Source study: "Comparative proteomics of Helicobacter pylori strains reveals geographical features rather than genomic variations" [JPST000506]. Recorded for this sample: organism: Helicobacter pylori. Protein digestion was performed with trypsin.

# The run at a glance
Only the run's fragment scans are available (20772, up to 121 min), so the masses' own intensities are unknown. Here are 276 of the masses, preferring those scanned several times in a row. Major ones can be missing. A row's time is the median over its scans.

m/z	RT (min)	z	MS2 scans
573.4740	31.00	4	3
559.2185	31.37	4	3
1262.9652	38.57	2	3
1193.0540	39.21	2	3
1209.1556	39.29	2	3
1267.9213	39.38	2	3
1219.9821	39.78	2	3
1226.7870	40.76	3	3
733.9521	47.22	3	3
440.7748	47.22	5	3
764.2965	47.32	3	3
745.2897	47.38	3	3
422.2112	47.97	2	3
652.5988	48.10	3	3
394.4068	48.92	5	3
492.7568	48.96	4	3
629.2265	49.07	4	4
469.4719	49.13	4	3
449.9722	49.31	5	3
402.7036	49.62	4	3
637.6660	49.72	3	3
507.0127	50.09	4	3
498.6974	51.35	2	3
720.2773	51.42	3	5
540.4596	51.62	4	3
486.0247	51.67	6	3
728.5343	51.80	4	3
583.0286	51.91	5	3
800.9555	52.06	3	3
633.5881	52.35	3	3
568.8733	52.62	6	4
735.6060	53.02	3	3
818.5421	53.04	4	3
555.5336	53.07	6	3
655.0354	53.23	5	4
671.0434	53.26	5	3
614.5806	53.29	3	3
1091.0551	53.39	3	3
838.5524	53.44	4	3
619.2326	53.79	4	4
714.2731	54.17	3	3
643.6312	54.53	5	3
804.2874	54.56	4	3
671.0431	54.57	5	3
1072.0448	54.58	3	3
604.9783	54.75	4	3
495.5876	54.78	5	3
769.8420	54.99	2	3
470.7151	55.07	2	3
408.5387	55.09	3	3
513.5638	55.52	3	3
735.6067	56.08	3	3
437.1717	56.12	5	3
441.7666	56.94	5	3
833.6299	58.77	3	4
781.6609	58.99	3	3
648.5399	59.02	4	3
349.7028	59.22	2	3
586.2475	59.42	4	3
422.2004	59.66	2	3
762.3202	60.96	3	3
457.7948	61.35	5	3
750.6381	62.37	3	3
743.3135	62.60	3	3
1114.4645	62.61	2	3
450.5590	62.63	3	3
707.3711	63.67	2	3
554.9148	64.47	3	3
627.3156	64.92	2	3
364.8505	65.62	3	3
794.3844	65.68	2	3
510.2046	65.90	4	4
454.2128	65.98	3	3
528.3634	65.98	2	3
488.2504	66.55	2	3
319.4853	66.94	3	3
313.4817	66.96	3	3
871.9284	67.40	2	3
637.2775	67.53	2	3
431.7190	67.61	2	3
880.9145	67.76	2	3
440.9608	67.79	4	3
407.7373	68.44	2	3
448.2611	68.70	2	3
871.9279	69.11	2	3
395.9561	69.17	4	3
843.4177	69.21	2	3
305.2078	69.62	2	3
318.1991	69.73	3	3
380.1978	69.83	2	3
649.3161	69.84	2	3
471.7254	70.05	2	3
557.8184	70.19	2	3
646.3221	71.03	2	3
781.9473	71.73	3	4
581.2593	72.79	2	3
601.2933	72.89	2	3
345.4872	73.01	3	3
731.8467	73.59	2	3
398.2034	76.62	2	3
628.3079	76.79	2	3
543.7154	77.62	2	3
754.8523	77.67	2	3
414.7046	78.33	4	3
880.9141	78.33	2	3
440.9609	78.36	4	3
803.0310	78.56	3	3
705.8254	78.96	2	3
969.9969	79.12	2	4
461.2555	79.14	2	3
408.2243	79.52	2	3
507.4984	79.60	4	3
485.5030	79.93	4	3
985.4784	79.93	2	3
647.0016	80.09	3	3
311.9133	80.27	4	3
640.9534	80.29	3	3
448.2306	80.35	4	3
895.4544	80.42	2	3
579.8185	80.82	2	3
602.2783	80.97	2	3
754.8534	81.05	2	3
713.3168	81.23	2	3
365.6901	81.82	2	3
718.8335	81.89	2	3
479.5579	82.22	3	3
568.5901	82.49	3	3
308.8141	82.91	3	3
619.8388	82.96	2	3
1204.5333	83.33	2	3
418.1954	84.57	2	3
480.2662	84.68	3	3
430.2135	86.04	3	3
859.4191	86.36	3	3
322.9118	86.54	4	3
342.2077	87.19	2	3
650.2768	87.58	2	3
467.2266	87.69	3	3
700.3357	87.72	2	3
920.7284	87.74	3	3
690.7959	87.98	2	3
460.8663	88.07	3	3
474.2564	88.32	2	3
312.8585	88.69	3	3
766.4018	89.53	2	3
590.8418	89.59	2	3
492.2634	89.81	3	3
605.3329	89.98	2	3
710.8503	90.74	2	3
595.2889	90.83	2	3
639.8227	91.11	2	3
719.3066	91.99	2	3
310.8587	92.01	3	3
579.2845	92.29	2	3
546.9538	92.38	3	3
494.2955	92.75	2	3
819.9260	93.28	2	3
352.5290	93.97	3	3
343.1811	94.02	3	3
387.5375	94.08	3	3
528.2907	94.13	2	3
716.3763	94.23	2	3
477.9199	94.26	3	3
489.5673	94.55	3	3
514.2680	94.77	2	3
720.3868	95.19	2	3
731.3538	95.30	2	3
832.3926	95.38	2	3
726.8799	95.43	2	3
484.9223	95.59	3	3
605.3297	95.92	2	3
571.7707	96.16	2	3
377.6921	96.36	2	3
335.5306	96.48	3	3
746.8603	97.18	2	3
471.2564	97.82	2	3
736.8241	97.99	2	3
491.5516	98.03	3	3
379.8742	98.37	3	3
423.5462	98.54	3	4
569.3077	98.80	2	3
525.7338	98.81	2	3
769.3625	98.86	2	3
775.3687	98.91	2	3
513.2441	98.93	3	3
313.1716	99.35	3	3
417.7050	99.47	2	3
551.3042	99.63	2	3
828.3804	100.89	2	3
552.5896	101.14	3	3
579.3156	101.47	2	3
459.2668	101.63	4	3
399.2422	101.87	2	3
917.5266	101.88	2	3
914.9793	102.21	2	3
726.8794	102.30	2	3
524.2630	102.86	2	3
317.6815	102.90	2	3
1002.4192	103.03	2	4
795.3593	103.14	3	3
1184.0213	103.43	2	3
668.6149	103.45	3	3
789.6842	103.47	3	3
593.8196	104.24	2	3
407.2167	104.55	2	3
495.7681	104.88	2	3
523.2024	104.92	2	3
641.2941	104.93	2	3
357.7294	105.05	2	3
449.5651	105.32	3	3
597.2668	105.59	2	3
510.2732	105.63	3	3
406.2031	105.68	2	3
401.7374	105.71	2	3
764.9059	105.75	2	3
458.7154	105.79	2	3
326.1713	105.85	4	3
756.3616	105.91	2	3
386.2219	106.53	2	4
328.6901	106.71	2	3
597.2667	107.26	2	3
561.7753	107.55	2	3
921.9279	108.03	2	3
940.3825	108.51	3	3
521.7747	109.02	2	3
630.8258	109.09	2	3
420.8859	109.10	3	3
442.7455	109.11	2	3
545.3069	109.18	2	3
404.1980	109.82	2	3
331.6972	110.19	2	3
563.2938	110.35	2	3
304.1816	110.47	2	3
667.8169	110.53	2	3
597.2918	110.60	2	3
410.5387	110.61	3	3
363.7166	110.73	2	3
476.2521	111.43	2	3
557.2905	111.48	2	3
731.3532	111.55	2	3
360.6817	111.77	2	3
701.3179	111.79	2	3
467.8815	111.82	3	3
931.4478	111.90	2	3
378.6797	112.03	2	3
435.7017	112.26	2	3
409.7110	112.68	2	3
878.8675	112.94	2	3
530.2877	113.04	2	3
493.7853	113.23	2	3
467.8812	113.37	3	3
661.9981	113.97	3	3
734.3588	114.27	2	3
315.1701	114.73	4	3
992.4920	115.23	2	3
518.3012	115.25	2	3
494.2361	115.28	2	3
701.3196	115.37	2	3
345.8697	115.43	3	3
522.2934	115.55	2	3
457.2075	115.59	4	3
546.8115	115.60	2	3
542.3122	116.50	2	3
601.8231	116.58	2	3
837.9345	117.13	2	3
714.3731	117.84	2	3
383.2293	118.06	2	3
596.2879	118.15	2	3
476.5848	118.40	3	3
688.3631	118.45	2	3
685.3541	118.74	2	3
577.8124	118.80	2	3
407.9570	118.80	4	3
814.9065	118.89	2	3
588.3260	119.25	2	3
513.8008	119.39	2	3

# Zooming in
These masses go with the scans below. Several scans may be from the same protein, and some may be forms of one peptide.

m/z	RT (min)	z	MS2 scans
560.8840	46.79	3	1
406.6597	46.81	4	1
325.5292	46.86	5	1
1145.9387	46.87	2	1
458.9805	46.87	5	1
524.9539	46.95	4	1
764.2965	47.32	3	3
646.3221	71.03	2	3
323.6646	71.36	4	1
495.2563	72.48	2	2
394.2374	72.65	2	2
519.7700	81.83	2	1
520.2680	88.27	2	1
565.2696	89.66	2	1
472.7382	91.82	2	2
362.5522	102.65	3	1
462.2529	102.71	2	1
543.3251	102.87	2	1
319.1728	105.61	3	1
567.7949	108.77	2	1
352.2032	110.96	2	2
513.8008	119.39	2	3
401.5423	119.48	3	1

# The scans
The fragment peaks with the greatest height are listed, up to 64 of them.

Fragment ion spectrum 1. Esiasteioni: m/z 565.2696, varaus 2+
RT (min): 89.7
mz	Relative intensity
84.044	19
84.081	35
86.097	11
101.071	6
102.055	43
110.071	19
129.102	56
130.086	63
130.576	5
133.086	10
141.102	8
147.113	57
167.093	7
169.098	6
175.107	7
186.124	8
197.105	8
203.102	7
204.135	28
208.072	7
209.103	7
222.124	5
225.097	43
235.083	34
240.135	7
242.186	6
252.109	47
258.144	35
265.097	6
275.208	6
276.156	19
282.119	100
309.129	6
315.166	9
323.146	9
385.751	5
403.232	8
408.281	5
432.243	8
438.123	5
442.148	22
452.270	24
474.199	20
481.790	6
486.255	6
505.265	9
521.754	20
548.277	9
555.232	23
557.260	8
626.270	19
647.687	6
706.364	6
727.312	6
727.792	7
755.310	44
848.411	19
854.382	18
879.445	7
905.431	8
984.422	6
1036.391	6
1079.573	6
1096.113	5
Peptide call: SH(cam)C(cam)IAEVEK - strong, 85%
From: Albumin (ALB, P02769, Bos taurus), a common contaminant
Fragment annotation: 282.119 [b2] | 130.086 [y1-NH3] | 147.113 [y1] | 129.102 [y1-H2O] | 755.310 [b6] | 102.055 [immonium E] | 258.144 [y2-H2O] | 84.081 [immonium K-NH3] | 555.232 [b4] | 442.148 [b3] | 474.199 [int C(cam)IAE] | 521.754 [y8++] | 276.156 [y2] | 848.411 [y7] | 110.071 [immonium H] | 626.270 [b5] | 84.044 [immonium E-H2O] | 854.382 [b7] | 86.097 [immonium L/I] | 486.255 [y4-H2O] | 727.312 [a6]

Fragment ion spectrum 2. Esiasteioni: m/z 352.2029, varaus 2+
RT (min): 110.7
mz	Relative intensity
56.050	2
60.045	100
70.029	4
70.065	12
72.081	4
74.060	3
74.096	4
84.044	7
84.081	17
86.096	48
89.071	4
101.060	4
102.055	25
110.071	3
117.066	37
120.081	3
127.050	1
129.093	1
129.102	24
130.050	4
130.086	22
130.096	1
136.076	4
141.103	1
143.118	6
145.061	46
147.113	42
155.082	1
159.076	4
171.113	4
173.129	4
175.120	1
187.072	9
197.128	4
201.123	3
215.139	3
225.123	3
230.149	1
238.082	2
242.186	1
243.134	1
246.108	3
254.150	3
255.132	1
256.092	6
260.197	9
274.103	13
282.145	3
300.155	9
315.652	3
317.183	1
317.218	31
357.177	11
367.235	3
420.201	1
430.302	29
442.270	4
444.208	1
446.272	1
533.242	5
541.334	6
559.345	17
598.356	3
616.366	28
Peptide call: SGEIGIK - weak, 60%; alternatively SGELGIK - very weak, 35%
The sequence fits with Ile and with Leu.
From: Probable L-asparaginase (ECC12_03450, A0A438PV41)
Fragment annotation (first sequence): 60.045 [a1] | 86.096 [immonium L/I] | 145.061 [b2] | 147.113 [y1] | 117.066 [a2] | 317.218 [y3] | 430.302 [y4] | 616.366 [y6] | 102.055 [immonium E] | 129.102 [y1-H2O] | 130.086 [y1-NH3] | 84.081 [immonium K-NH3] | 559.345 [y5] | 274.103 [b3] | 357.177 [int GEIG] | 300.155 [int GEI] | 260.197 [y2] | 187.072 [int GE] | 84.044 [immonium E-H2O] | 143.118 [int IG-CO] | 541.334 [y5-H2O] | 256.092 [b3-H2O] | 171.113 [int IG] | 159.076 [int GE-CO] | 215.139 [int EI-CO] | 225.123 [int EI-H2O] | 598.356 [y6-H2O] | 282.145 [int GEI-H2O] | 246.108 [a3] | 243.134 [int EI] | 127.050 [b2-H2O] | 242.186 [y2-H2O] | 444.208 [b5]

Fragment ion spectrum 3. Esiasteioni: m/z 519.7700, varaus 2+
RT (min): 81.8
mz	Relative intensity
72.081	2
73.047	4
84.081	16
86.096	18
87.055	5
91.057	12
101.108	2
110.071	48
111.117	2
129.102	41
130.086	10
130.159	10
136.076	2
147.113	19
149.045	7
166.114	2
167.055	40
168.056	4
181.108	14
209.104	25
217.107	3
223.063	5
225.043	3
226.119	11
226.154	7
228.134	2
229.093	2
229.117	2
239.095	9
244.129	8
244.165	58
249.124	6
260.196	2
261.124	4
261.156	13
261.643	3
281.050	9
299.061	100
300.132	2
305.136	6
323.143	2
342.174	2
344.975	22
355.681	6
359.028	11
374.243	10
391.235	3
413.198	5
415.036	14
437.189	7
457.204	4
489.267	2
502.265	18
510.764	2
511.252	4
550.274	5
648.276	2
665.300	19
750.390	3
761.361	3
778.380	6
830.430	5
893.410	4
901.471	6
Peptide call: HANNIDLNK - very strong, 99%
From: RNA pyrophosphohydrolase (nudA, A0A1V3A6I6)
Fragment annotation: 110.071 [immonium H] | 129.102 [y1-H2O] | 209.104 [b2] | 665.300 [b6] | 147.113 [y1] | 86.096 [immonium L/I] | 84.081 [immonium K-NH3] | 181.108 [a2] | 261.156 [y2] | 130.086 [y1-NH3] | 374.243 [y3] | 244.129 [y2-NH3] | 437.189 [b4] | 901.471 [y8] | 305.136 [b3-H2O] | 778.380 [b7] | 550.274 [b5] | 830.430 [y7] | 87.055 [immonium N] | 457.204 [int NNID] | 511.252 [prec-NH3++] | 750.390 [a7] | 761.361 [b7-NH3] | 489.267 [y4] | 342.174 [int NNI] | 101.108 [immonium K] | 323.143 [b3] | 648.276 [b6-NH3] | 300.132 [int ANN] | 510.764 [prec-H2O++]

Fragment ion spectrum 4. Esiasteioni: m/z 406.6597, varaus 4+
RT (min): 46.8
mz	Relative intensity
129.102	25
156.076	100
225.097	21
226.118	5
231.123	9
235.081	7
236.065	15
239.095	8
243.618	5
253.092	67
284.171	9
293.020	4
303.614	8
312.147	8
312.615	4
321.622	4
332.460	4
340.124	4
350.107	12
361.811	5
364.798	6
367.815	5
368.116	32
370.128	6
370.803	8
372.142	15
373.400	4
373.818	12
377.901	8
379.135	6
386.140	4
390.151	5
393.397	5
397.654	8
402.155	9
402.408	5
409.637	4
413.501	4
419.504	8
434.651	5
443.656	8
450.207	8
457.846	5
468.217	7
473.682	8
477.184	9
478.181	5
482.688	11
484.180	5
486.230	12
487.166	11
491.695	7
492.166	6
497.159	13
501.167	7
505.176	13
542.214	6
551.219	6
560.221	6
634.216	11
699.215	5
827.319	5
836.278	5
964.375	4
Peptide call: DHDHHDEDHSDKH - very strong, 99%
From: DUF1104 domain-containing protein (F7218_05370, A0A7K1P0Q4)
Fragment annotation: 156.076 [y1] | 253.092 [b2] | 368.116 [b3] | 225.097 [a2] | 497.159 [int HDED] | 505.176 [b4] | 373.818 [y9+++] | 486.230 [y4] | 350.107 [b3-H2O] | 482.688 [y8-H2O++] | 487.166 [b4-H2O] | 402.155 [prec-H2O++++] | 477.184 [a4] | 284.171 [y2] | 377.901 [y12++++] | 312.147 [y5++] | 419.504 [y10+++] | 443.656 [b7++] | 491.695 [y8++] | 468.217 [y4-H2O] | 235.081 [b2-H2O] | 501.167 [b8++] | 370.128 [b6-H2O++] | 379.135 [b6++] | 492.166 [b8-H2O++] | 560.221 [y9++] | 551.219 [y9-H2O++] | 434.651 [b7-H2O++] | 402.408 [prec-H2O++++ isotope] | 457.846 [y11+++] | 390.151 [int HDH] | 243.618 [y4++] | 312.615 [b5-H2O++] | 964.375 [y8-H2O] | 321.622 [b5++] | 340.124 [a3]

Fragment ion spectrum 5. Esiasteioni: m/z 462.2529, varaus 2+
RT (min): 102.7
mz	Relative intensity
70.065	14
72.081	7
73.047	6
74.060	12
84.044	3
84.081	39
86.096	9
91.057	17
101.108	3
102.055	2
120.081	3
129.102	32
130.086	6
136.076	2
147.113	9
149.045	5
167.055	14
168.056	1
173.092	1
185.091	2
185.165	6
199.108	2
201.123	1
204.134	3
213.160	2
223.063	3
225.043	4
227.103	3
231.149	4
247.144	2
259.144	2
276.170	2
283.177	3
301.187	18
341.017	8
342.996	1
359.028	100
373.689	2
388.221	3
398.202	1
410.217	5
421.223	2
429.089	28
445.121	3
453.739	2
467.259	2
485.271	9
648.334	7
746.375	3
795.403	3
Peptide call: KFYPSPGK - very strong, 99%
From: Biotin carboxylase (EGW01_02270, A0A3N5DD14)
Fragment annotation: 84.081 [immonium K-NH3] | 129.102 [y1-H2O] | 301.187 [y3] | 70.065 [immonium P] | 147.113 [y1] | 485.271 [y5] | 648.334 [y6] | 130.086 [y1-NH3] | 795.403 [y7] | 388.221 [y4] | 101.108 [a1] | 204.134 [y2] | 283.177 [y3-H2O] | 120.081 [immonium F] | 467.259 [y5-H2O] | 259.144 [b2-NH3] | 276.170 [b2] | 421.223 [b3-H2O] | 136.076 [immonium Y] | 453.739 [prec-NH3++] | 398.202 [y7++]

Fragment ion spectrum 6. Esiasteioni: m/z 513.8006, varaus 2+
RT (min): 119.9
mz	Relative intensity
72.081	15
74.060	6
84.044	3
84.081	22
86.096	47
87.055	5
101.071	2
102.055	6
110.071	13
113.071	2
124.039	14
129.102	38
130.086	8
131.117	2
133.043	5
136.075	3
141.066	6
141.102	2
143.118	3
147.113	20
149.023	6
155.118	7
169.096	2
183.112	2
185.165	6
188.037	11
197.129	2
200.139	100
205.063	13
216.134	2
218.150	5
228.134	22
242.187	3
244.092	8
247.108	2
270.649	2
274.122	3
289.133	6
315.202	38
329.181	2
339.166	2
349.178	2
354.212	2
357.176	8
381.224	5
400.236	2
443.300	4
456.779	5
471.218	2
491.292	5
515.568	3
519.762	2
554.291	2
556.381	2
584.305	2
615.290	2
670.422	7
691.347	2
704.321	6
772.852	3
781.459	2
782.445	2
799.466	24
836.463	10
Peptide call: (cam)-GLENLKPAK - strong, 85%
From: Large ribosomal subunit protein uL15 (rplO, P56040)
Fragment annotation: 200.139 [a2] | 86.096 [immonium L/I] | 315.202 [y3] | 129.102 [y1-H2O] | 799.466 [y7] | 228.134 [b2] | 84.081 [immonium K-NH3] | 147.113 [y1] | 244.092 [int EN] | 357.176 [b3] | 130.086 [y1-NH3] | 670.422 [y6] | 102.055 [immonium E] | 87.055 [a1] | 218.150 [y2] | 456.779 [y8++] | 443.300 [y4] | 84.044 [immonium E-H2O] | 242.187 [int LK] | 400.236 [y7++] | 781.459 [y7-H2O] | 141.102 [int PA-CO] | 471.218 [b4] | 339.166 [b3-H2O] | 584.305 [b5] | 169.096 [int PA] | 782.445 [y7-NH3] | 556.381 [y5] | 329.181 [a3]

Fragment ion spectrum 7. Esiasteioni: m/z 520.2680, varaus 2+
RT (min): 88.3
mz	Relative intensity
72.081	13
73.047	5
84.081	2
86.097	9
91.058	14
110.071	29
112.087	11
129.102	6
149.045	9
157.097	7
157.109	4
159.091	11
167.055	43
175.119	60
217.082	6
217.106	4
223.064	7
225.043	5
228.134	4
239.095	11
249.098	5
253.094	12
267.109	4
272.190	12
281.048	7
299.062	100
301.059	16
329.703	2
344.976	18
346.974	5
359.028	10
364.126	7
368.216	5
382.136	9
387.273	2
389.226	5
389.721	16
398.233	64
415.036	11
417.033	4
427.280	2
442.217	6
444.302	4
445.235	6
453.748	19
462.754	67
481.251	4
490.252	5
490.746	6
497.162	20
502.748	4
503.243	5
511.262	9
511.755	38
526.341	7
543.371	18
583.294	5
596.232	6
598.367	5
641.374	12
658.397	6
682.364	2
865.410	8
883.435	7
Peptide call: DEHDVLRR - very strong, 99%
From: Ribbon-helix-helix domain-containing protein (C2R72_02080, A0A0B2DP82)
Fragment annotation: 462.754 [y7++] | 398.233 [y6++] | 175.119 [y1] | 511.755 [prec-NH3++] | 110.071 [immonium H] | 497.162 [b4] | 453.748 [y7-H2O++] | 543.371 [y4] | 389.721 [y6-NH3++] | 72.081 [immonium V] | 641.374 [y5-NH3] | 253.094 [int HD] | 272.190 [y4++] | 112.087 [immonium R-NH3] | 382.136 [b3] | 86.097 [immonium L/I] | 511.262 [prec-H2O++] | 865.410 [b7] | 526.341 [y4-NH3] | 364.126 [b3-H2O] | 658.397 [y5] | 217.082 [a2] | 596.232 [b5] | 249.098 [int EH-H2O] | 389.226 [y6-H2O++] | 267.109 [int EH] | 444.302 [y3] | 157.109 [y1-H2O] | 329.703 [y5++] | 427.280 [y3-NH3]

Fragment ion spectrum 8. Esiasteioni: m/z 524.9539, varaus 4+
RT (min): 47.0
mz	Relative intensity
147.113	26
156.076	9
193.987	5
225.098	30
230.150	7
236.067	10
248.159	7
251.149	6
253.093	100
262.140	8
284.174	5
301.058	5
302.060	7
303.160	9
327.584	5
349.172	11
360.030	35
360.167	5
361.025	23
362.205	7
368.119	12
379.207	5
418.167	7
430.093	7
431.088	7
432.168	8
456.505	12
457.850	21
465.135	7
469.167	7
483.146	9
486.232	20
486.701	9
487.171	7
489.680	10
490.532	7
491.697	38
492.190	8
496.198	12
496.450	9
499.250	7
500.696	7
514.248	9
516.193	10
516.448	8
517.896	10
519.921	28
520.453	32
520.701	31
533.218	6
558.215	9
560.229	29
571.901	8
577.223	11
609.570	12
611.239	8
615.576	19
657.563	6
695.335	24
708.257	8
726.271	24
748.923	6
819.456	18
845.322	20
Peptide call: DHDDKDHDHHDEDHSDK - very strong, 99%
From: DUF1104 domain-containing protein (F7218_05370, A0A7K1P0Q4)
Fragment annotation: 253.093 [b2] | 491.697 [y8++] | 520.453 [prec-H2O++++] | 520.701 [prec-NH3++++] | 225.098 [a2] | 560.229 [y9++] | 147.113 [y1] | 726.271 [b6] | 457.850 [y11+++] | 845.322 [y7] | 486.232 [y4] | 615.576 [y15+++] | 496.198 [y12+++] | 368.119 [b3] | 456.505 [b11+++] | 577.223 [y14+++] | 349.172 [y3] | 489.680 [b8++] | 483.146 [b4] | 558.215 [b9++] | 262.140 [y2] | 611.239 [b5] | 708.257 [b6-H2O] | 432.168 [b7++] | 418.167 [b10+++] | 465.135 [b4-H2O] | 469.167 [int EDHS]

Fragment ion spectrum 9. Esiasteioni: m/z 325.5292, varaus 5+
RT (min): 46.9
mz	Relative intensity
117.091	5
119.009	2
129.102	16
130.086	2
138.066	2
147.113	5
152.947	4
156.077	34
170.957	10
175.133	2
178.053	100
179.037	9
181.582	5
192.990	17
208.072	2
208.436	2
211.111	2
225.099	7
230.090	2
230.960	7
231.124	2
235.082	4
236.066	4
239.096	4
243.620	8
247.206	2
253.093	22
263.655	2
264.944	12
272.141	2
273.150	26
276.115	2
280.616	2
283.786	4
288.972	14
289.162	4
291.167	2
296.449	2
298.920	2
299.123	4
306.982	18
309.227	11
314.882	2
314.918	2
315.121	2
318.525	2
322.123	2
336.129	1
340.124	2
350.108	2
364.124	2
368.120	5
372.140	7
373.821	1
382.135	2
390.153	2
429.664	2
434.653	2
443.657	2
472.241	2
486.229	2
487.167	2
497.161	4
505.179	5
Same neutral mass as scan 4, in a different charge state and at about the same time. The peaks in common include scan 4's b2, b3, b4, b7++, y1, y4, y4++ and y9+++.
Peptide call: DHDHHDEDHSDKH - very strong, 99%
From: DUF1104 domain-containing protein (F7218_05370, A0A7K1P0Q4)
Fragment annotation: 156.077 [y1] | 253.093 [b2] | 243.620 [y4++] | 225.099 [a2] | 368.120 [b3] | 505.179 [b4] | 497.161 [int HDED] | 235.082 [b2-H2O] | 486.229 [y4] | 443.657 [b7++] | 138.066 [y1-H2O] | 382.135 [int HDE] | 350.108 [b3-H2O] | 434.653 [b7-H2O++] | 487.167 [b4-H2O] | 364.124 [int HDE-H2O] | 390.153 [int HDH] | 208.436 [y5+++] | 340.124 [a3] | 322.123 [prec-NH3^5] | 373.821 [y9+++]

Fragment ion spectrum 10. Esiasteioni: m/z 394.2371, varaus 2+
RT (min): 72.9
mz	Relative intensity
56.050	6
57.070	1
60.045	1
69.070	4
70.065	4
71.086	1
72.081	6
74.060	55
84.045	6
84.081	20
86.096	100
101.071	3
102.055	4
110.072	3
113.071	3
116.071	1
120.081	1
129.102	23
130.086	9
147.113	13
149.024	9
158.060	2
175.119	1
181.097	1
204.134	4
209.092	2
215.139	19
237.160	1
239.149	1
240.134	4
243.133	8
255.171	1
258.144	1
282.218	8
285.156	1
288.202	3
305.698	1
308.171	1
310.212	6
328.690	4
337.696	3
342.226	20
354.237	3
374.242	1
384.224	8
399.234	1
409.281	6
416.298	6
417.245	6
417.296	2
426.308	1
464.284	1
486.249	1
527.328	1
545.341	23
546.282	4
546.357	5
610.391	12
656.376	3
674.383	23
Peptide call: LEKAAQK - moderate, 65%
From: a variant or close relative of Tumor necrosis factor alpha-inducing protein (BIZ48_02855, A0A024C515), if the peptide is right
Fragment annotation: 86.096 [immonium L/I] | 545.341 [y5] | 129.102 [y1-H2O] | 674.383 [y6] | 84.081 [immonium K-NH3] | 215.139 [a2] | 147.113 [y1] | 130.086 [y1-NH3] | 243.133 [b2] | 84.045 [immonium E-H2O] | 417.245 [y4] | 328.690 [y6-H2O++] | 102.055 [immonium E] | 656.376 [y6-H2O] | 101.071 [immonium Q] | 337.696 [y6++] | 258.144 [y2-NH3] | 399.234 [y4-H2O]

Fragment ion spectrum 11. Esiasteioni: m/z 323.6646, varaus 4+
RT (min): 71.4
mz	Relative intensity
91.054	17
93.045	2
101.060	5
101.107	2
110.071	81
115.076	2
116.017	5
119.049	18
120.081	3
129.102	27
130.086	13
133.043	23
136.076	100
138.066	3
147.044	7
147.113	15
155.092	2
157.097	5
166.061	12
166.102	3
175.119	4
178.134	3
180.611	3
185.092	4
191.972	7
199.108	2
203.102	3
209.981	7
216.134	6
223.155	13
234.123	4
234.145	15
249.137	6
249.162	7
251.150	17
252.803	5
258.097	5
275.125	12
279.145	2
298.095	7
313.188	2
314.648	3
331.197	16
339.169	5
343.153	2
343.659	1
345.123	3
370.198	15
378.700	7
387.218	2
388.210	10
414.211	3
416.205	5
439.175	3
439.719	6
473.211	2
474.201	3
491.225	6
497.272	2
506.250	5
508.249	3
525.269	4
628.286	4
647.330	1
Peptide call: YIHHIHC(cam)PSK - very strong, 99%
From: Glycosyl transferase family 1 (BB451_05600, A0AB73S4L2)
Fragment annotation: 136.076 [immonium Y] | 110.071 [immonium H] | 129.102 [y1-H2O] | 133.043 [immonium C(cam)] | 251.150 [int IH] | 331.197 [y3] | 234.145 [y2] | 147.113 [y1] | 223.155 [int IH-CO] | 130.086 [y1-NH3] | 275.125 [int HH] | 388.210 [int IHH] | 249.162 [a2] | 298.095 [int HC(cam)] | 491.225 [y4] | 439.719 [y7++] | 216.134 [y2-H2O] | 157.097 [y3-H2O++] | 339.169 [y8+++] | 185.092 [int PS] | 525.269 [int HHIH] | 628.286 [y5] | 474.201 [y4-NH3] | 345.123 [int C(cam)PS] | 414.211 [b3] | 314.648 [y5++] | 508.249 [y8++] | 166.102 [y3++] | 473.211 [y4-H2O] | 313.188 [y3-H2O] | 101.107 [immonium K]

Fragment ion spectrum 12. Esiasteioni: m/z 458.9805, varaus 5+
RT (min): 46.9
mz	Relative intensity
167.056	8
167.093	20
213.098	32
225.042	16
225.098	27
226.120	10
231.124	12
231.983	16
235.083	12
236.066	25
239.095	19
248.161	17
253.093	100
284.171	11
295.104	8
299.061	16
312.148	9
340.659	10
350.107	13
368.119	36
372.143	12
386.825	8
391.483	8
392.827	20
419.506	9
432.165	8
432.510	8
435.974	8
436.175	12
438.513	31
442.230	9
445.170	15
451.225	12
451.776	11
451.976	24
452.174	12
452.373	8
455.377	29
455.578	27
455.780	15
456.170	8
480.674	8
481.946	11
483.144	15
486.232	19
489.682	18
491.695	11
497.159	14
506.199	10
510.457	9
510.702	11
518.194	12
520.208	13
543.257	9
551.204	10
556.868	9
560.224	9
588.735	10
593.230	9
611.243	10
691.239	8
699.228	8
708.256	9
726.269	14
Peptide call: DHDDKDHDH(cam)HDEDHSDKH - very weak, 15%; alternatively DHDDKDHDHH(cam)DEDHSDKH - very weak, 15%; alternatively DHDDKDHDHHDEDH(cam)SDKH - very weak, 15%; alternatively DHDDKDHDHHDEDHSDKH(cam) - very weak, 5%
The peaks do not settle the modification site.
From: DUF1104 domain-containing protein (F7218_05370, A0A7K1P0Q4), if the peptide is right
Fragment annotation (first sequence): 253.093 [b2] | 368.119 [b3] | 438.513 [y10+++] | 455.377 [prec-H2O^5] | 225.098 [a2] | 455.578 [prec-NH3^5] | 486.232 [y4] | 489.682 [b8++] | 455.780 [prec-NH3^5 isotope] | 483.144 [b4] | 497.159 [int HDED] | 726.269 [b6] | 350.107 [b3-H2O] | 436.175 [y17^5 isotope] | 235.083 [b2-H2O] | 284.171 [y2] | 491.695 [y8++] | 611.243 [b5] | 312.148 [y5++] | 556.868 [b13+++] | 560.224 [y9++] | 593.230 [b5-H2O] | 708.256 [b6-H2O] | 391.483 [b9+++] | 480.674 [b8-H2O++] | 432.165 [b7++] | 435.974 [y17^5]

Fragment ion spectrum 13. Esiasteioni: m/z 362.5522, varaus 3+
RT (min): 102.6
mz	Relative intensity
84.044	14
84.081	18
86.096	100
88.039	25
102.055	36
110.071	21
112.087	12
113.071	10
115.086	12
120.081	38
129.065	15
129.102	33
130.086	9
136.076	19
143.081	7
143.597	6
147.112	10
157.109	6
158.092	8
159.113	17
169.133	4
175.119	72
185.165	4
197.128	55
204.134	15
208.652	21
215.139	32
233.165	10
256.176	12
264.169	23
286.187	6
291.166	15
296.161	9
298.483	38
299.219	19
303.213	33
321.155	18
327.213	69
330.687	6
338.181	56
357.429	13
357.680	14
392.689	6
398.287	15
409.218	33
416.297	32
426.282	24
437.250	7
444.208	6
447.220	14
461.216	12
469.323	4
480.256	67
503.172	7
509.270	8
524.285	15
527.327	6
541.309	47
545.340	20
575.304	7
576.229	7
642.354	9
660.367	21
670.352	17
Peptide call: RVAVDELKR - very strong, 99%
From: Ribbon-helix-helix domain-containing protein (C2R72_02080, A0A0B2DP82)
Fragment annotation: 86.096 [immonium L/I] | 175.119 [y1] | 327.213 [b3] | 541.309 [b5] | 120.081 [b2-NH3++] | 102.055 [immonium E] | 303.213 [y2] | 416.297 [y3] | 88.039 [immonium D] | 426.282 [b4] | 264.169 [y4-H2O++] | 208.652 [y3++] | 660.367 [y5] | 545.340 [y4] | 299.219 [a3] | 84.081 [immonium K-NH3] | 670.352 [b6] | 524.285 [b5-NH3] | 398.287 [y3-H2O] | 84.044 [immonium E-H2O] | 256.176 [b2] | 112.087 [immonium R-NH3] | 642.354 [y5-H2O] | 158.092 [y1-NH3] | 143.597 [y2-NH3++] | 330.687 [y5++] | 286.187 [y2-NH3] | 527.327 [y4-H2O] | 157.109 [y1-H2O]

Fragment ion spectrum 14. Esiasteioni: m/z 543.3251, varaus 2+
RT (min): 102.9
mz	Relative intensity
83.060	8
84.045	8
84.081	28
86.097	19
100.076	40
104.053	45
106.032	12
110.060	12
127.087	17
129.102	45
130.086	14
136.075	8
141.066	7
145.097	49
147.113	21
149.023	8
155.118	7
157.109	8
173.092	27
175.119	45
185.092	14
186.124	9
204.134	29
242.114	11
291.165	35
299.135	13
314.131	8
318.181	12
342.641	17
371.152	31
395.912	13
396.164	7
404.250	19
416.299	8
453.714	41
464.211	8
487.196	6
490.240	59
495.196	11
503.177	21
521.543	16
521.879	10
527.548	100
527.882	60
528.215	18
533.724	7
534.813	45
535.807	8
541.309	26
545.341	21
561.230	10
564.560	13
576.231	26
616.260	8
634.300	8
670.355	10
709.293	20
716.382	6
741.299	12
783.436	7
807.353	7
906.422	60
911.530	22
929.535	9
Same neutral mass as scan 13, at another charge and at about the same time. Recurring here: that scan's b5, b6, y1, y3 and y4.
Peptide call: RVAVDELKR - very strong, 98%
From: Ribbon-helix-helix domain-containing protein (C2R72_02080, A0A0B2DP82)
Fragment annotation: 175.119 [y1] | 534.813 [prec-NH3++] | 84.081 [immonium K-NH3] | 541.309 [b5] | 911.530 [b8] | 545.341 [y4] | 86.097 [immonium L/I] | 670.355 [b6] | 929.535 [y8] | 157.109 [y1-H2O] | 416.299 [y3] | 84.045 [immonium E-H2O] | 783.436 [b7]

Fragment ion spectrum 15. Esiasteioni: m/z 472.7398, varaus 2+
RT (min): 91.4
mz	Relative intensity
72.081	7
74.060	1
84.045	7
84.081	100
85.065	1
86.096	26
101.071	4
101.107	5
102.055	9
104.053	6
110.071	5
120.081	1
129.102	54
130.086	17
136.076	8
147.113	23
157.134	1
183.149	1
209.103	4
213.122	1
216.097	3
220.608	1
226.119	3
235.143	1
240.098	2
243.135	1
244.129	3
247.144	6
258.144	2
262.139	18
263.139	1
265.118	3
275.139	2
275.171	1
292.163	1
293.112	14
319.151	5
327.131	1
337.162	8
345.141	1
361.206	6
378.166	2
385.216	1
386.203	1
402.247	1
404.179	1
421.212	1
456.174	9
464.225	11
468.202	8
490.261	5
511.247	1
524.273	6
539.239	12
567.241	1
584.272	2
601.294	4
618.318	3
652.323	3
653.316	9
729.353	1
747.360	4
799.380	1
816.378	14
Peptide call: KYEYVDK - very strong, 99%
From: Bifunctional metallophosphatase/5'-nucleotidase (F7218_01840, A0A7K1NYW2)
Fragment annotation: 84.081 [immonium K-NH3] | 129.102 [y1-H2O] | 147.113 [y1] | 262.139 [y2] | 130.086 [y1-NH3] | 816.378 [y6] | 464.225 [prec-NH3++] | 102.055 [immonium E] | 653.316 [y5] | 456.174 [int YEY] | 136.076 [immonium Y] | 84.045 [immonium E-H2O] | 72.081 [immonium V] | 361.206 [y3] | 524.273 [y4] | 101.107 [a1] | 244.129 [y2-H2O] | 275.139 [b2-NH3] | 378.166 [int YVD] | 584.272 [b4] | 421.212 [b3] | 567.241 [b4-NH3] | 404.179 [b3-NH3] | 292.163 [b2]

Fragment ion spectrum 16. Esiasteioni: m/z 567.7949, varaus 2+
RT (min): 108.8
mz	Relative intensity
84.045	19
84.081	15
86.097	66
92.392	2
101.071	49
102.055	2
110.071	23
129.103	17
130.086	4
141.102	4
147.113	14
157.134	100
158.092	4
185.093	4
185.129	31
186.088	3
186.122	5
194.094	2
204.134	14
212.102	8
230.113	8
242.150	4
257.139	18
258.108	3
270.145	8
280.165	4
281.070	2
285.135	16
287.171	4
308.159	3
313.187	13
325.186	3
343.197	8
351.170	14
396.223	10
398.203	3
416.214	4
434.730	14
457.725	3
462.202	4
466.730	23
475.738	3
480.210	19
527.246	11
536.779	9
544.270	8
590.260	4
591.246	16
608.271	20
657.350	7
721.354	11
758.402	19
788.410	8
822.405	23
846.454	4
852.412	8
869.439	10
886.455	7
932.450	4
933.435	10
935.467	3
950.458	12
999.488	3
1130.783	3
Peptide call: AIQTIQEM(ox)GK - very strong, 99%
From: Biotin carboxylase (EGW01_02270, A0A3N5DD14)
Fragment annotation: 157.134 [a2] | 86.097 [immonium L/I] | 101.071 [immonium Q] | 185.129 [b2] | 466.730 [y8-H2O++] | 822.405 [y7] | 608.271 [y5] | 480.210 [y4] | 84.045 [immonium E-H2O] | 758.402 [y7-CH4SO] | 129.103 [y1-H2O] | 591.246 [y5-NH3] | 84.081 [immonium K-NH3] | 147.113 [y1] | 204.134 [y2] | 351.170 [y3] | 313.187 [b3] | 950.458 [y8] | 721.354 [y6] | 933.435 [y8-NH3] | 396.223 [b4-H2O] | 212.102 [int QT-H2O] | 343.197 [int IQT] | 230.113 [int QT] | 544.270 [y5-CH4SO] | 186.122 [y2-H2O] | 287.171 [y3-CH4SO] | 932.450 [y8-H2O] | 416.214 [y4-CH4SO] | 462.202 [y4-H2O] | 130.086 [y1-NH3] | 590.260 [y5-H2O] | 242.150 [int IQ] | 325.186 [int IQT-H2O] | 258.108 [int QE] | 475.738 [y8++] | 102.055 [immonium E]

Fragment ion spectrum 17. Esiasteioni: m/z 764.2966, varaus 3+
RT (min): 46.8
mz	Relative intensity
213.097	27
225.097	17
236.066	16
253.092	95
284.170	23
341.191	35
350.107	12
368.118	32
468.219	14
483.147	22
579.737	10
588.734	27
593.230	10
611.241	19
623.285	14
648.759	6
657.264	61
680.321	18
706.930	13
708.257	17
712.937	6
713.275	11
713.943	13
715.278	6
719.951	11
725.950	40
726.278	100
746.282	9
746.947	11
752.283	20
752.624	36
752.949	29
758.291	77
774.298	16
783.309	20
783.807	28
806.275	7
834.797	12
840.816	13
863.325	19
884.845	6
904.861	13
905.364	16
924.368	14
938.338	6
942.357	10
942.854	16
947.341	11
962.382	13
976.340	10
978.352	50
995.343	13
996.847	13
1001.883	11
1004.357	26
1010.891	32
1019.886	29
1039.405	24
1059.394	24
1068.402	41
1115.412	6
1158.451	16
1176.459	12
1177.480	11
Peptide call: DHDDKDHDHHDE(cam)DHSDKH - very weak, 30%; alternatively DHDDKDHDHHDED(cam)HSDKH - very weak, 20%; alternatively DHDDKDHDHHDEDH(cam)SDKH - very weak, 10%; alternatively DHDDKDHDHHDEDHSDKH(cam) - very weak, 5%
The peaks do not settle the modification site.
From: DUF1104 domain-containing protein (F7218_05370, A0A7K1P0Q4), if the peptide is right
Fragment annotation (first sequence): 726.278 [b6] | 253.092 [b2] | 758.291 [prec-H2O+++] | 657.264 [y10++] | 978.352 [b8] | 1068.402 [b17++] | 725.950 [y17+++] | 368.118 [b3] | 1010.891 [y16-H2O++] | 1019.886 [y16++] | 783.807 [y12++ isotope] | 588.734 [y9++] | 1004.357 [b16++] | 1039.405 [y8] | 1059.394 [b17-H2O++] | 284.170 [y2] | 483.147 [b4] | 783.309 [y12++] | 863.325 [b7] | 611.241 [b5] | 708.257 [b6-H2O] | 225.097 [a2] | 905.364 [y14++ isotope] | 774.298 [y12-H2O++] | 1158.451 [y9-H2O] | 468.219 [y4-H2O] | 623.285 [y5] | 924.368 [y7] | 995.343 [b16-H2O++] | 904.861 [y14++] | 962.382 [y15++] | 840.816 [y13++] | 1176.459 [y9] | 834.797 [b13++] | 350.107 [b3-H2O] | 593.230 [b5-H2O] | 579.737 [y9-H2O++] | 938.338 [b15-NH3++] | 648.759 [y10-NH3++] | 1115.412 [b9]

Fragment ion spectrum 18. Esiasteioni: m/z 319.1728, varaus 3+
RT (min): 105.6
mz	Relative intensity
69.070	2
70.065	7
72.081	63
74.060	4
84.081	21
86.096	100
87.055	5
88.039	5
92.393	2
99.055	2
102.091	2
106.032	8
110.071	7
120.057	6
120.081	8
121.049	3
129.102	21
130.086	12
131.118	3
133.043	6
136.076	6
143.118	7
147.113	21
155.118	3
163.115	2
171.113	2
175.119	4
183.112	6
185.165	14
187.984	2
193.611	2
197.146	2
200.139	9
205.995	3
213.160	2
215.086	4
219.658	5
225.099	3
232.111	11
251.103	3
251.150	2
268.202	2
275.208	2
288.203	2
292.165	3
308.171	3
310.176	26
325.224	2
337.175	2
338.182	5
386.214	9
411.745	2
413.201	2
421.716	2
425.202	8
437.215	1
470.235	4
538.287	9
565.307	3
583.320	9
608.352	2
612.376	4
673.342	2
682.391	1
Peptide call: LC(cam)VLH(cam)EK - weak, 55%; alternatively LC(cam)VLHE(cam)K - very weak, 15%
The peaks do not settle the modification site.
From: Albumin (ALB, P02769, Bos taurus), a common contaminant, if the peptide is right
Fragment annotation (first sequence): 86.096 [immonium L/I] | 72.081 [immonium V] | 84.081 [immonium K-NH3] | 147.113 [y1] | 129.102 [y1-H2O] | 185.165 [int VL-CO] | 130.086 [y1-NH3] | 583.320 [y4] | 110.071 [immonium H] | 133.043 [immonium C(cam)] | 74.060 [y1++] | 470.235 [y3] | 292.165 [y4++] | 308.171 [int LH(cam)] | 565.307 [y4-H2O] | 213.160 [int VL] | 421.716 [y6++] | 413.201 [y6-NH3++] | 437.215 [int LH(cam)E] | 682.391 [y5]

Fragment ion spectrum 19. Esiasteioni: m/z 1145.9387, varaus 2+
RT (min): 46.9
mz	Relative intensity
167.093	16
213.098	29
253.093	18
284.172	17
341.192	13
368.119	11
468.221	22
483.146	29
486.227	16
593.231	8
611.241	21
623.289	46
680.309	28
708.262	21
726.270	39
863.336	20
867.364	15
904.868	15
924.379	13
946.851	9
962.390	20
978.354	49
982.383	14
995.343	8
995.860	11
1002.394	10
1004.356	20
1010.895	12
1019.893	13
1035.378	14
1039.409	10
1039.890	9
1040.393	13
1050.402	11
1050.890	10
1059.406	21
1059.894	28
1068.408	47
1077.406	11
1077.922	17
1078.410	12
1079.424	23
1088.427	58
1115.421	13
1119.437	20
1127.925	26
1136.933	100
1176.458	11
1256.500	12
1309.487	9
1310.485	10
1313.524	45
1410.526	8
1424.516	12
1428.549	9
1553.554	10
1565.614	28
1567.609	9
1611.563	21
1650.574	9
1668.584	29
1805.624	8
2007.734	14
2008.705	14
Compared with scan 8, the neutral mass is about 194.08 Da heavier. Recurring here: scan 8's b2, b3, b4, b5 and b6.
Peptide call: DHDDKDHDHH(cam)DEDHSDKH - moderate, 65%; alternatively DHDDKDHDH(cam)HDEDHSDKH - very weak, 5%
The peaks do not settle the modification site.
From: DUF1104 domain-containing protein (F7218_05370, A0A7K1P0Q4), if the peptide is right
Fragment annotation (first sequence): 1136.933 [prec-H2O++] | 1088.427 [y17++] | 978.354 [b8] | 1068.408 [b17++] | 623.289 [y5] | 1313.524 [y10] | 726.270 [b6] | 483.146 [b4] | 1668.584 [b13] | 1565.614 [y12] | 1059.894 [b17-NH3++] | 1079.424 [y17-H2O++] | 468.221 [y4-H2O] | 708.262 [b6-H2O] | 611.241 [b5] | 1059.406 [b17-H2O++] | 962.390 [y15++] | 863.336 [b7] | 1004.356 [b16++] | 253.093 [b2] | 284.172 [y2] | 486.227 [y4] | 867.364 [y7] | 904.868 [y14++] | 982.383 [y8] | 2007.734 [b16] | 1115.421 [b9] | 1019.893 [y16++] | 1010.895 [y16-H2O++] | 1424.516 [b11] | 1176.458 [y9] | 368.119 [b3] | 995.860 [b16-NH3++] | 1310.485 [b10 isotope] | 1553.554 [b12] | 1650.574 [b13-H2O] | 1309.487 [b10] | 946.851 [b15++] | 1428.549 [y11] | 1805.624 [b14] | 593.231 [b5-H2O] | 995.343 [b16-H2O++] | 1410.526 [y11-H2O]

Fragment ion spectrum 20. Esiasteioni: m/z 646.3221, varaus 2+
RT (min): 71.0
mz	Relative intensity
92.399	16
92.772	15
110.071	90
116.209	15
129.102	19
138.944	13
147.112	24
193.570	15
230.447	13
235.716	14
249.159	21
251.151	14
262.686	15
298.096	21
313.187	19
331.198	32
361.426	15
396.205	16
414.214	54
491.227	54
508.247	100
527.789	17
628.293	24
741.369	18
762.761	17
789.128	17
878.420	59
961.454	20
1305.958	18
The same neutral mass as scan 11, at another charge and at about the same time. Shared peaks include that scan's b3, y1, y3, y4, y5 and y8++.
Peptide call: YIHHIHC(cam)PSK - very strong, 99%
From: Glycosyl transferase family 1 (BB451_05600, A0AB73S4L2)
Fragment annotation: 508.247 [y8++] | 110.071 [immonium H] | 878.420 [y7] | 491.227 [y4] | 414.214 [b3] | 331.198 [y3] | 628.293 [y5] | 147.112 [y1] | 249.159 [a2] | 298.096 [int HC(cam)] | 961.454 [b7] | 129.102 [y1-H2O] | 313.187 [y3-H2O] | 741.369 [y6] | 396.205 [b3-H2O] | 251.151 [int IH]

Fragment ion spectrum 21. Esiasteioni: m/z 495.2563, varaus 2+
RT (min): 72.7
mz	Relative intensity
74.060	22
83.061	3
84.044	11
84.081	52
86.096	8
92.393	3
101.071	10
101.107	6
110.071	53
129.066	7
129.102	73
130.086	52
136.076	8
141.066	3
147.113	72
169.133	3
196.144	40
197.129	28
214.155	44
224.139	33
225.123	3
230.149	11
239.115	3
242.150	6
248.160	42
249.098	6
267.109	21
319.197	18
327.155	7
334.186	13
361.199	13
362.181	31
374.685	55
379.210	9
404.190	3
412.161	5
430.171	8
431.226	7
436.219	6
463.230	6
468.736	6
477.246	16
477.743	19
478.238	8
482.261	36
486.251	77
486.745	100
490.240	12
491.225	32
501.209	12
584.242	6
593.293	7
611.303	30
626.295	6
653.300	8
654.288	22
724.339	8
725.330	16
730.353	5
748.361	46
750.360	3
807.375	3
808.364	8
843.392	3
Peptide call: QLHEYATK - very strong, 99%
From: DUF1104 domain-containing protein (F7218_05370, A0A7K1P0Q4)
Fragment annotation: 486.745 [prec-NH3++] | 486.251 [prec-H2O++] | 129.102 [y1-H2O] | 147.113 [y1] | 374.685 [y6++] | 110.071 [immonium H] | 84.081 [immonium K-NH3] | 130.086 [y1-NH3] | 748.361 [y6] | 214.155 [a2] | 248.160 [y2] | 482.261 [y4] | 224.139 [b2-H2O] | 491.225 [b4-NH3] | 362.181 [b3-NH3] | 611.303 [y5] | 74.060 [immonium T] | 654.288 [b5-NH3] | 267.109 [int HE] | 319.197 [y3] | 725.330 [b6-NH3] | 361.199 [b3-H2O] | 490.240 [b4-H2O] | 501.209 [int HEYA] | 230.149 [y2-H2O] | 84.044 [immonium E-H2O] | 101.071 [a1] | 379.210 [b3] | 86.096 [immonium L/I] | 724.339 [b6-H2O] | 430.171 [int HEY] | 653.300 [b5-H2O] | 136.076 [immonium Y] | 327.155 [b5-H2O++] | 593.293 [y5-H2O] | 431.226 [y7++] | 242.150 [b2] | 101.107 [immonium K] | 249.098 [int HE-H2O] | 730.353 [y6-H2O] | 412.161 [int HEY-H2O] | 239.115 [int HE-CO] | 225.123 [b2-NH3] | 843.392 [b7]

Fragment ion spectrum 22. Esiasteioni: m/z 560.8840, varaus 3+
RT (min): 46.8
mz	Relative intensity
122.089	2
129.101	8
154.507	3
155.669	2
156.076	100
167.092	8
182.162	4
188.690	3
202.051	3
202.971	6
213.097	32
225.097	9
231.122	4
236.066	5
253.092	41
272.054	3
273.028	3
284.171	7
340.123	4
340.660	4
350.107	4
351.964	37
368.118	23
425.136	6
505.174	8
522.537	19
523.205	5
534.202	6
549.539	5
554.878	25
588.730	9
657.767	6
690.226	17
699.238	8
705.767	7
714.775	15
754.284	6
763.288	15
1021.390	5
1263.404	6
Relative to scan 4, the neutral mass is about 57.02 Da heavier. Shared peaks include scan 4's b2, b3, b4, y1 and y2. Shifted by that mass, divided by the ion's charge: that scan's y5++ to 340.660, y9++ to 588.730.
Peptide call: DHDHHDEDH(cam)SDKH - weak, 50%; alternatively DHDHHDEDHSD(cam)KH - very weak, 15%
The peaks do not settle the modification site.
From: DUF1104 domain-containing protein (F7218_05370, A0A7K1P0Q4), if the peptide is right
Fragment annotation (first sequence): 156.076 [y1] | 253.092 [b2] | 554.878 [prec-H2O+++] | 368.118 [b3] | 522.537 [y12+++] | 690.226 [b11-H2O++] | 714.775 [y11++] | 763.288 [b12++] | 225.097 [a2] | 588.730 [y9++] | 505.174 [b4] | 699.238 [b11++] | 705.767 [y11-H2O++] | 284.171 [y2] | 754.284 [b12-H2O++] | 1021.390 [y8-H2O] | 340.660 [y5++] | 350.107 [b3-H2O] | 340.123 [a3]

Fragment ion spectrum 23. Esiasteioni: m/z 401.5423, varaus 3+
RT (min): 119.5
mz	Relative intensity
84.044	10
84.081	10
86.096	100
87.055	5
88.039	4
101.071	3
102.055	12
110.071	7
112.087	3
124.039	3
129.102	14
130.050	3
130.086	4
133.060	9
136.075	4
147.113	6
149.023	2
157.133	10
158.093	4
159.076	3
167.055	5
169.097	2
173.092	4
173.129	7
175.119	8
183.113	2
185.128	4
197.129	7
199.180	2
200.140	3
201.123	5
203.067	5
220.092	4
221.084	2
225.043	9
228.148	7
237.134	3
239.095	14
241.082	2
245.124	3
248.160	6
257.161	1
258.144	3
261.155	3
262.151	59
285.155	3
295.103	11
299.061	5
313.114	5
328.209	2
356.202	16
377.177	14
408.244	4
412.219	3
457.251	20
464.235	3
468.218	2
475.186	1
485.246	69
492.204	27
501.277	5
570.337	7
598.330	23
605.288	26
Peptide call: RAQELLDDSR - very strong, 99%
From: Probable L-asparaginase (ECC12_03450, A0A438PV41)
Fragment annotation: 86.096 [immonium L/I] | 485.246 [b4] | 262.151 [y2] | 492.204 [y4] | 605.288 [y5] | 598.330 [b5] | 457.251 [a4] | 356.202 [b3] | 377.177 [y3] | 102.055 [immonium E] | 84.044 [immonium E-H2O] | 175.119 [y1] | 570.337 [a5] | 228.148 [b2] | 203.067 [int DS] | 158.093 [y1-NH3] | 88.039 [immonium D] | 101.071 [immonium Q] | 112.087 [immonium R-NH3] | 245.124 [y2-NH3] | 328.209 [a3] | 468.218 [b4-NH3]

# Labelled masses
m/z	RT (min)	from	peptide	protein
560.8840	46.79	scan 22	DHDHHDEDH(cam)SDKH (uncertain)	DUF1104 domain-containing protein (A0A7K1P0Q4), if the peptide is right
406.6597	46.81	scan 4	DHDHHDEDHSDKH	DUF1104 domain-containing protein (A0A7K1P0Q4)
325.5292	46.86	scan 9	DHDHHDEDHSDKH	DUF1104 domain-containing protein (A0A7K1P0Q4)
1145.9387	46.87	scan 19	DHDDKDHDHH(cam)DEDHSDKH (uncertain)	DUF1104 domain-containing protein (A0A7K1P0Q4), if the peptide is right
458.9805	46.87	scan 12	DHDDKDHDH(cam)HDEDHSDKH (only a guess)	DUF1104 domain-containing protein (A0A7K1P0Q4), if the peptide is right
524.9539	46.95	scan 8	DHDDKDHDHHDEDHSDK	DUF1104 domain-containing protein (A0A7K1P0Q4)
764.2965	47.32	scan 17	DHDDKDHDHHDE(cam)DHSDKH (only a guess)	DUF1104 domain-containing protein (A0A7K1P0Q4), if the peptide is right
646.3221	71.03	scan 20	YIHHIHC(cam)PSK	Glycosyl transferase family 1 (A0AB73S4L2)
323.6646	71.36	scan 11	YIHHIHC(cam)PSK	Glycosyl transferase family 1 (A0AB73S4L2)
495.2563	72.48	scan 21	QLHEYATK	DUF1104 domain-containing protein (A0A7K1P0Q4)
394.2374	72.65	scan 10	LEKAAQK (uncertain)	a variant or close relative of Tumor necrosis factor alpha-inducing protein (A0A024C515), if the peptide is right
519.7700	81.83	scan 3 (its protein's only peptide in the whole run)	HANNIDLNK	nudA (rests on one peptide)
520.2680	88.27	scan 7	DEHDVLRR	Ribbon-helix-helix domain-containing protein (A0A0B2DP82)
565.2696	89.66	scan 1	SH(cam)C(cam)IAEVEK	ALB of Bos taurus, a contaminant
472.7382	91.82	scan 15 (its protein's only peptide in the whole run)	KYEYVDK	Bifunctional metallophosphatase/5'-nucleotidase (A0A7K1NYW2) (rests on one peptide)
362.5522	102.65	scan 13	RVAVDELKR	Ribbon-helix-helix domain-containing protein (A0A0B2DP82)
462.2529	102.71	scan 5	KFYPSPGK	Biotin carboxylase (A0A3N5DD14)
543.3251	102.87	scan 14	RVAVDELKR	Ribbon-helix-helix domain-containing protein (A0A0B2DP82)
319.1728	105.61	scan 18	LC(cam)VLH(cam)EK (uncertain)	ALB of Bos taurus, a contaminant, if the peptide is right
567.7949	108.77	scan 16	AIQTIQEM(ox)GK	Biotin carboxylase (A0A3N5DD14)
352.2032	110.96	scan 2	SGEIGIK (I or L uncertain)	Probable L-asparaginase (A0A438PV41)
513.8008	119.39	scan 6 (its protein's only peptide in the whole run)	(cam)-GLENLKPAK	rplO (rests on one peptide)
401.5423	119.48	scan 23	RAQELLDDSR	Probable L-asparaginase (A0A438PV41)

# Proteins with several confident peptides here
- Scans 2 and 23: 2 peptides of Probable L-asparaginase (ECC12_03450, A0A438PV41). These scans cover residues 49-55 and 94-103 of its 350 residues.
- Scans 4, 8, 9 and 21: 3 peptides of DUF1104 domain-containing protein (F7218_05370, A0A7K1P0Q4). These scans cover residues 68-75 and 139-156 of its 156 residues. Scans 12, 17, 19 and 22 may belong here too.
- Scans 5 and 16: 2 peptides of Biotin carboxylase (EGW01_02270, A0A3N5DD14). These scans cover residues 31-40 and 360-367 of its 458 residues.
- Scans 7, 13 and 14: 2 peptides of Ribbon-helix-helix domain-containing protein (C2R72_02080, A0A0B2DP82). These scans cover residues 14-22 and 33-40 of its 81 residues.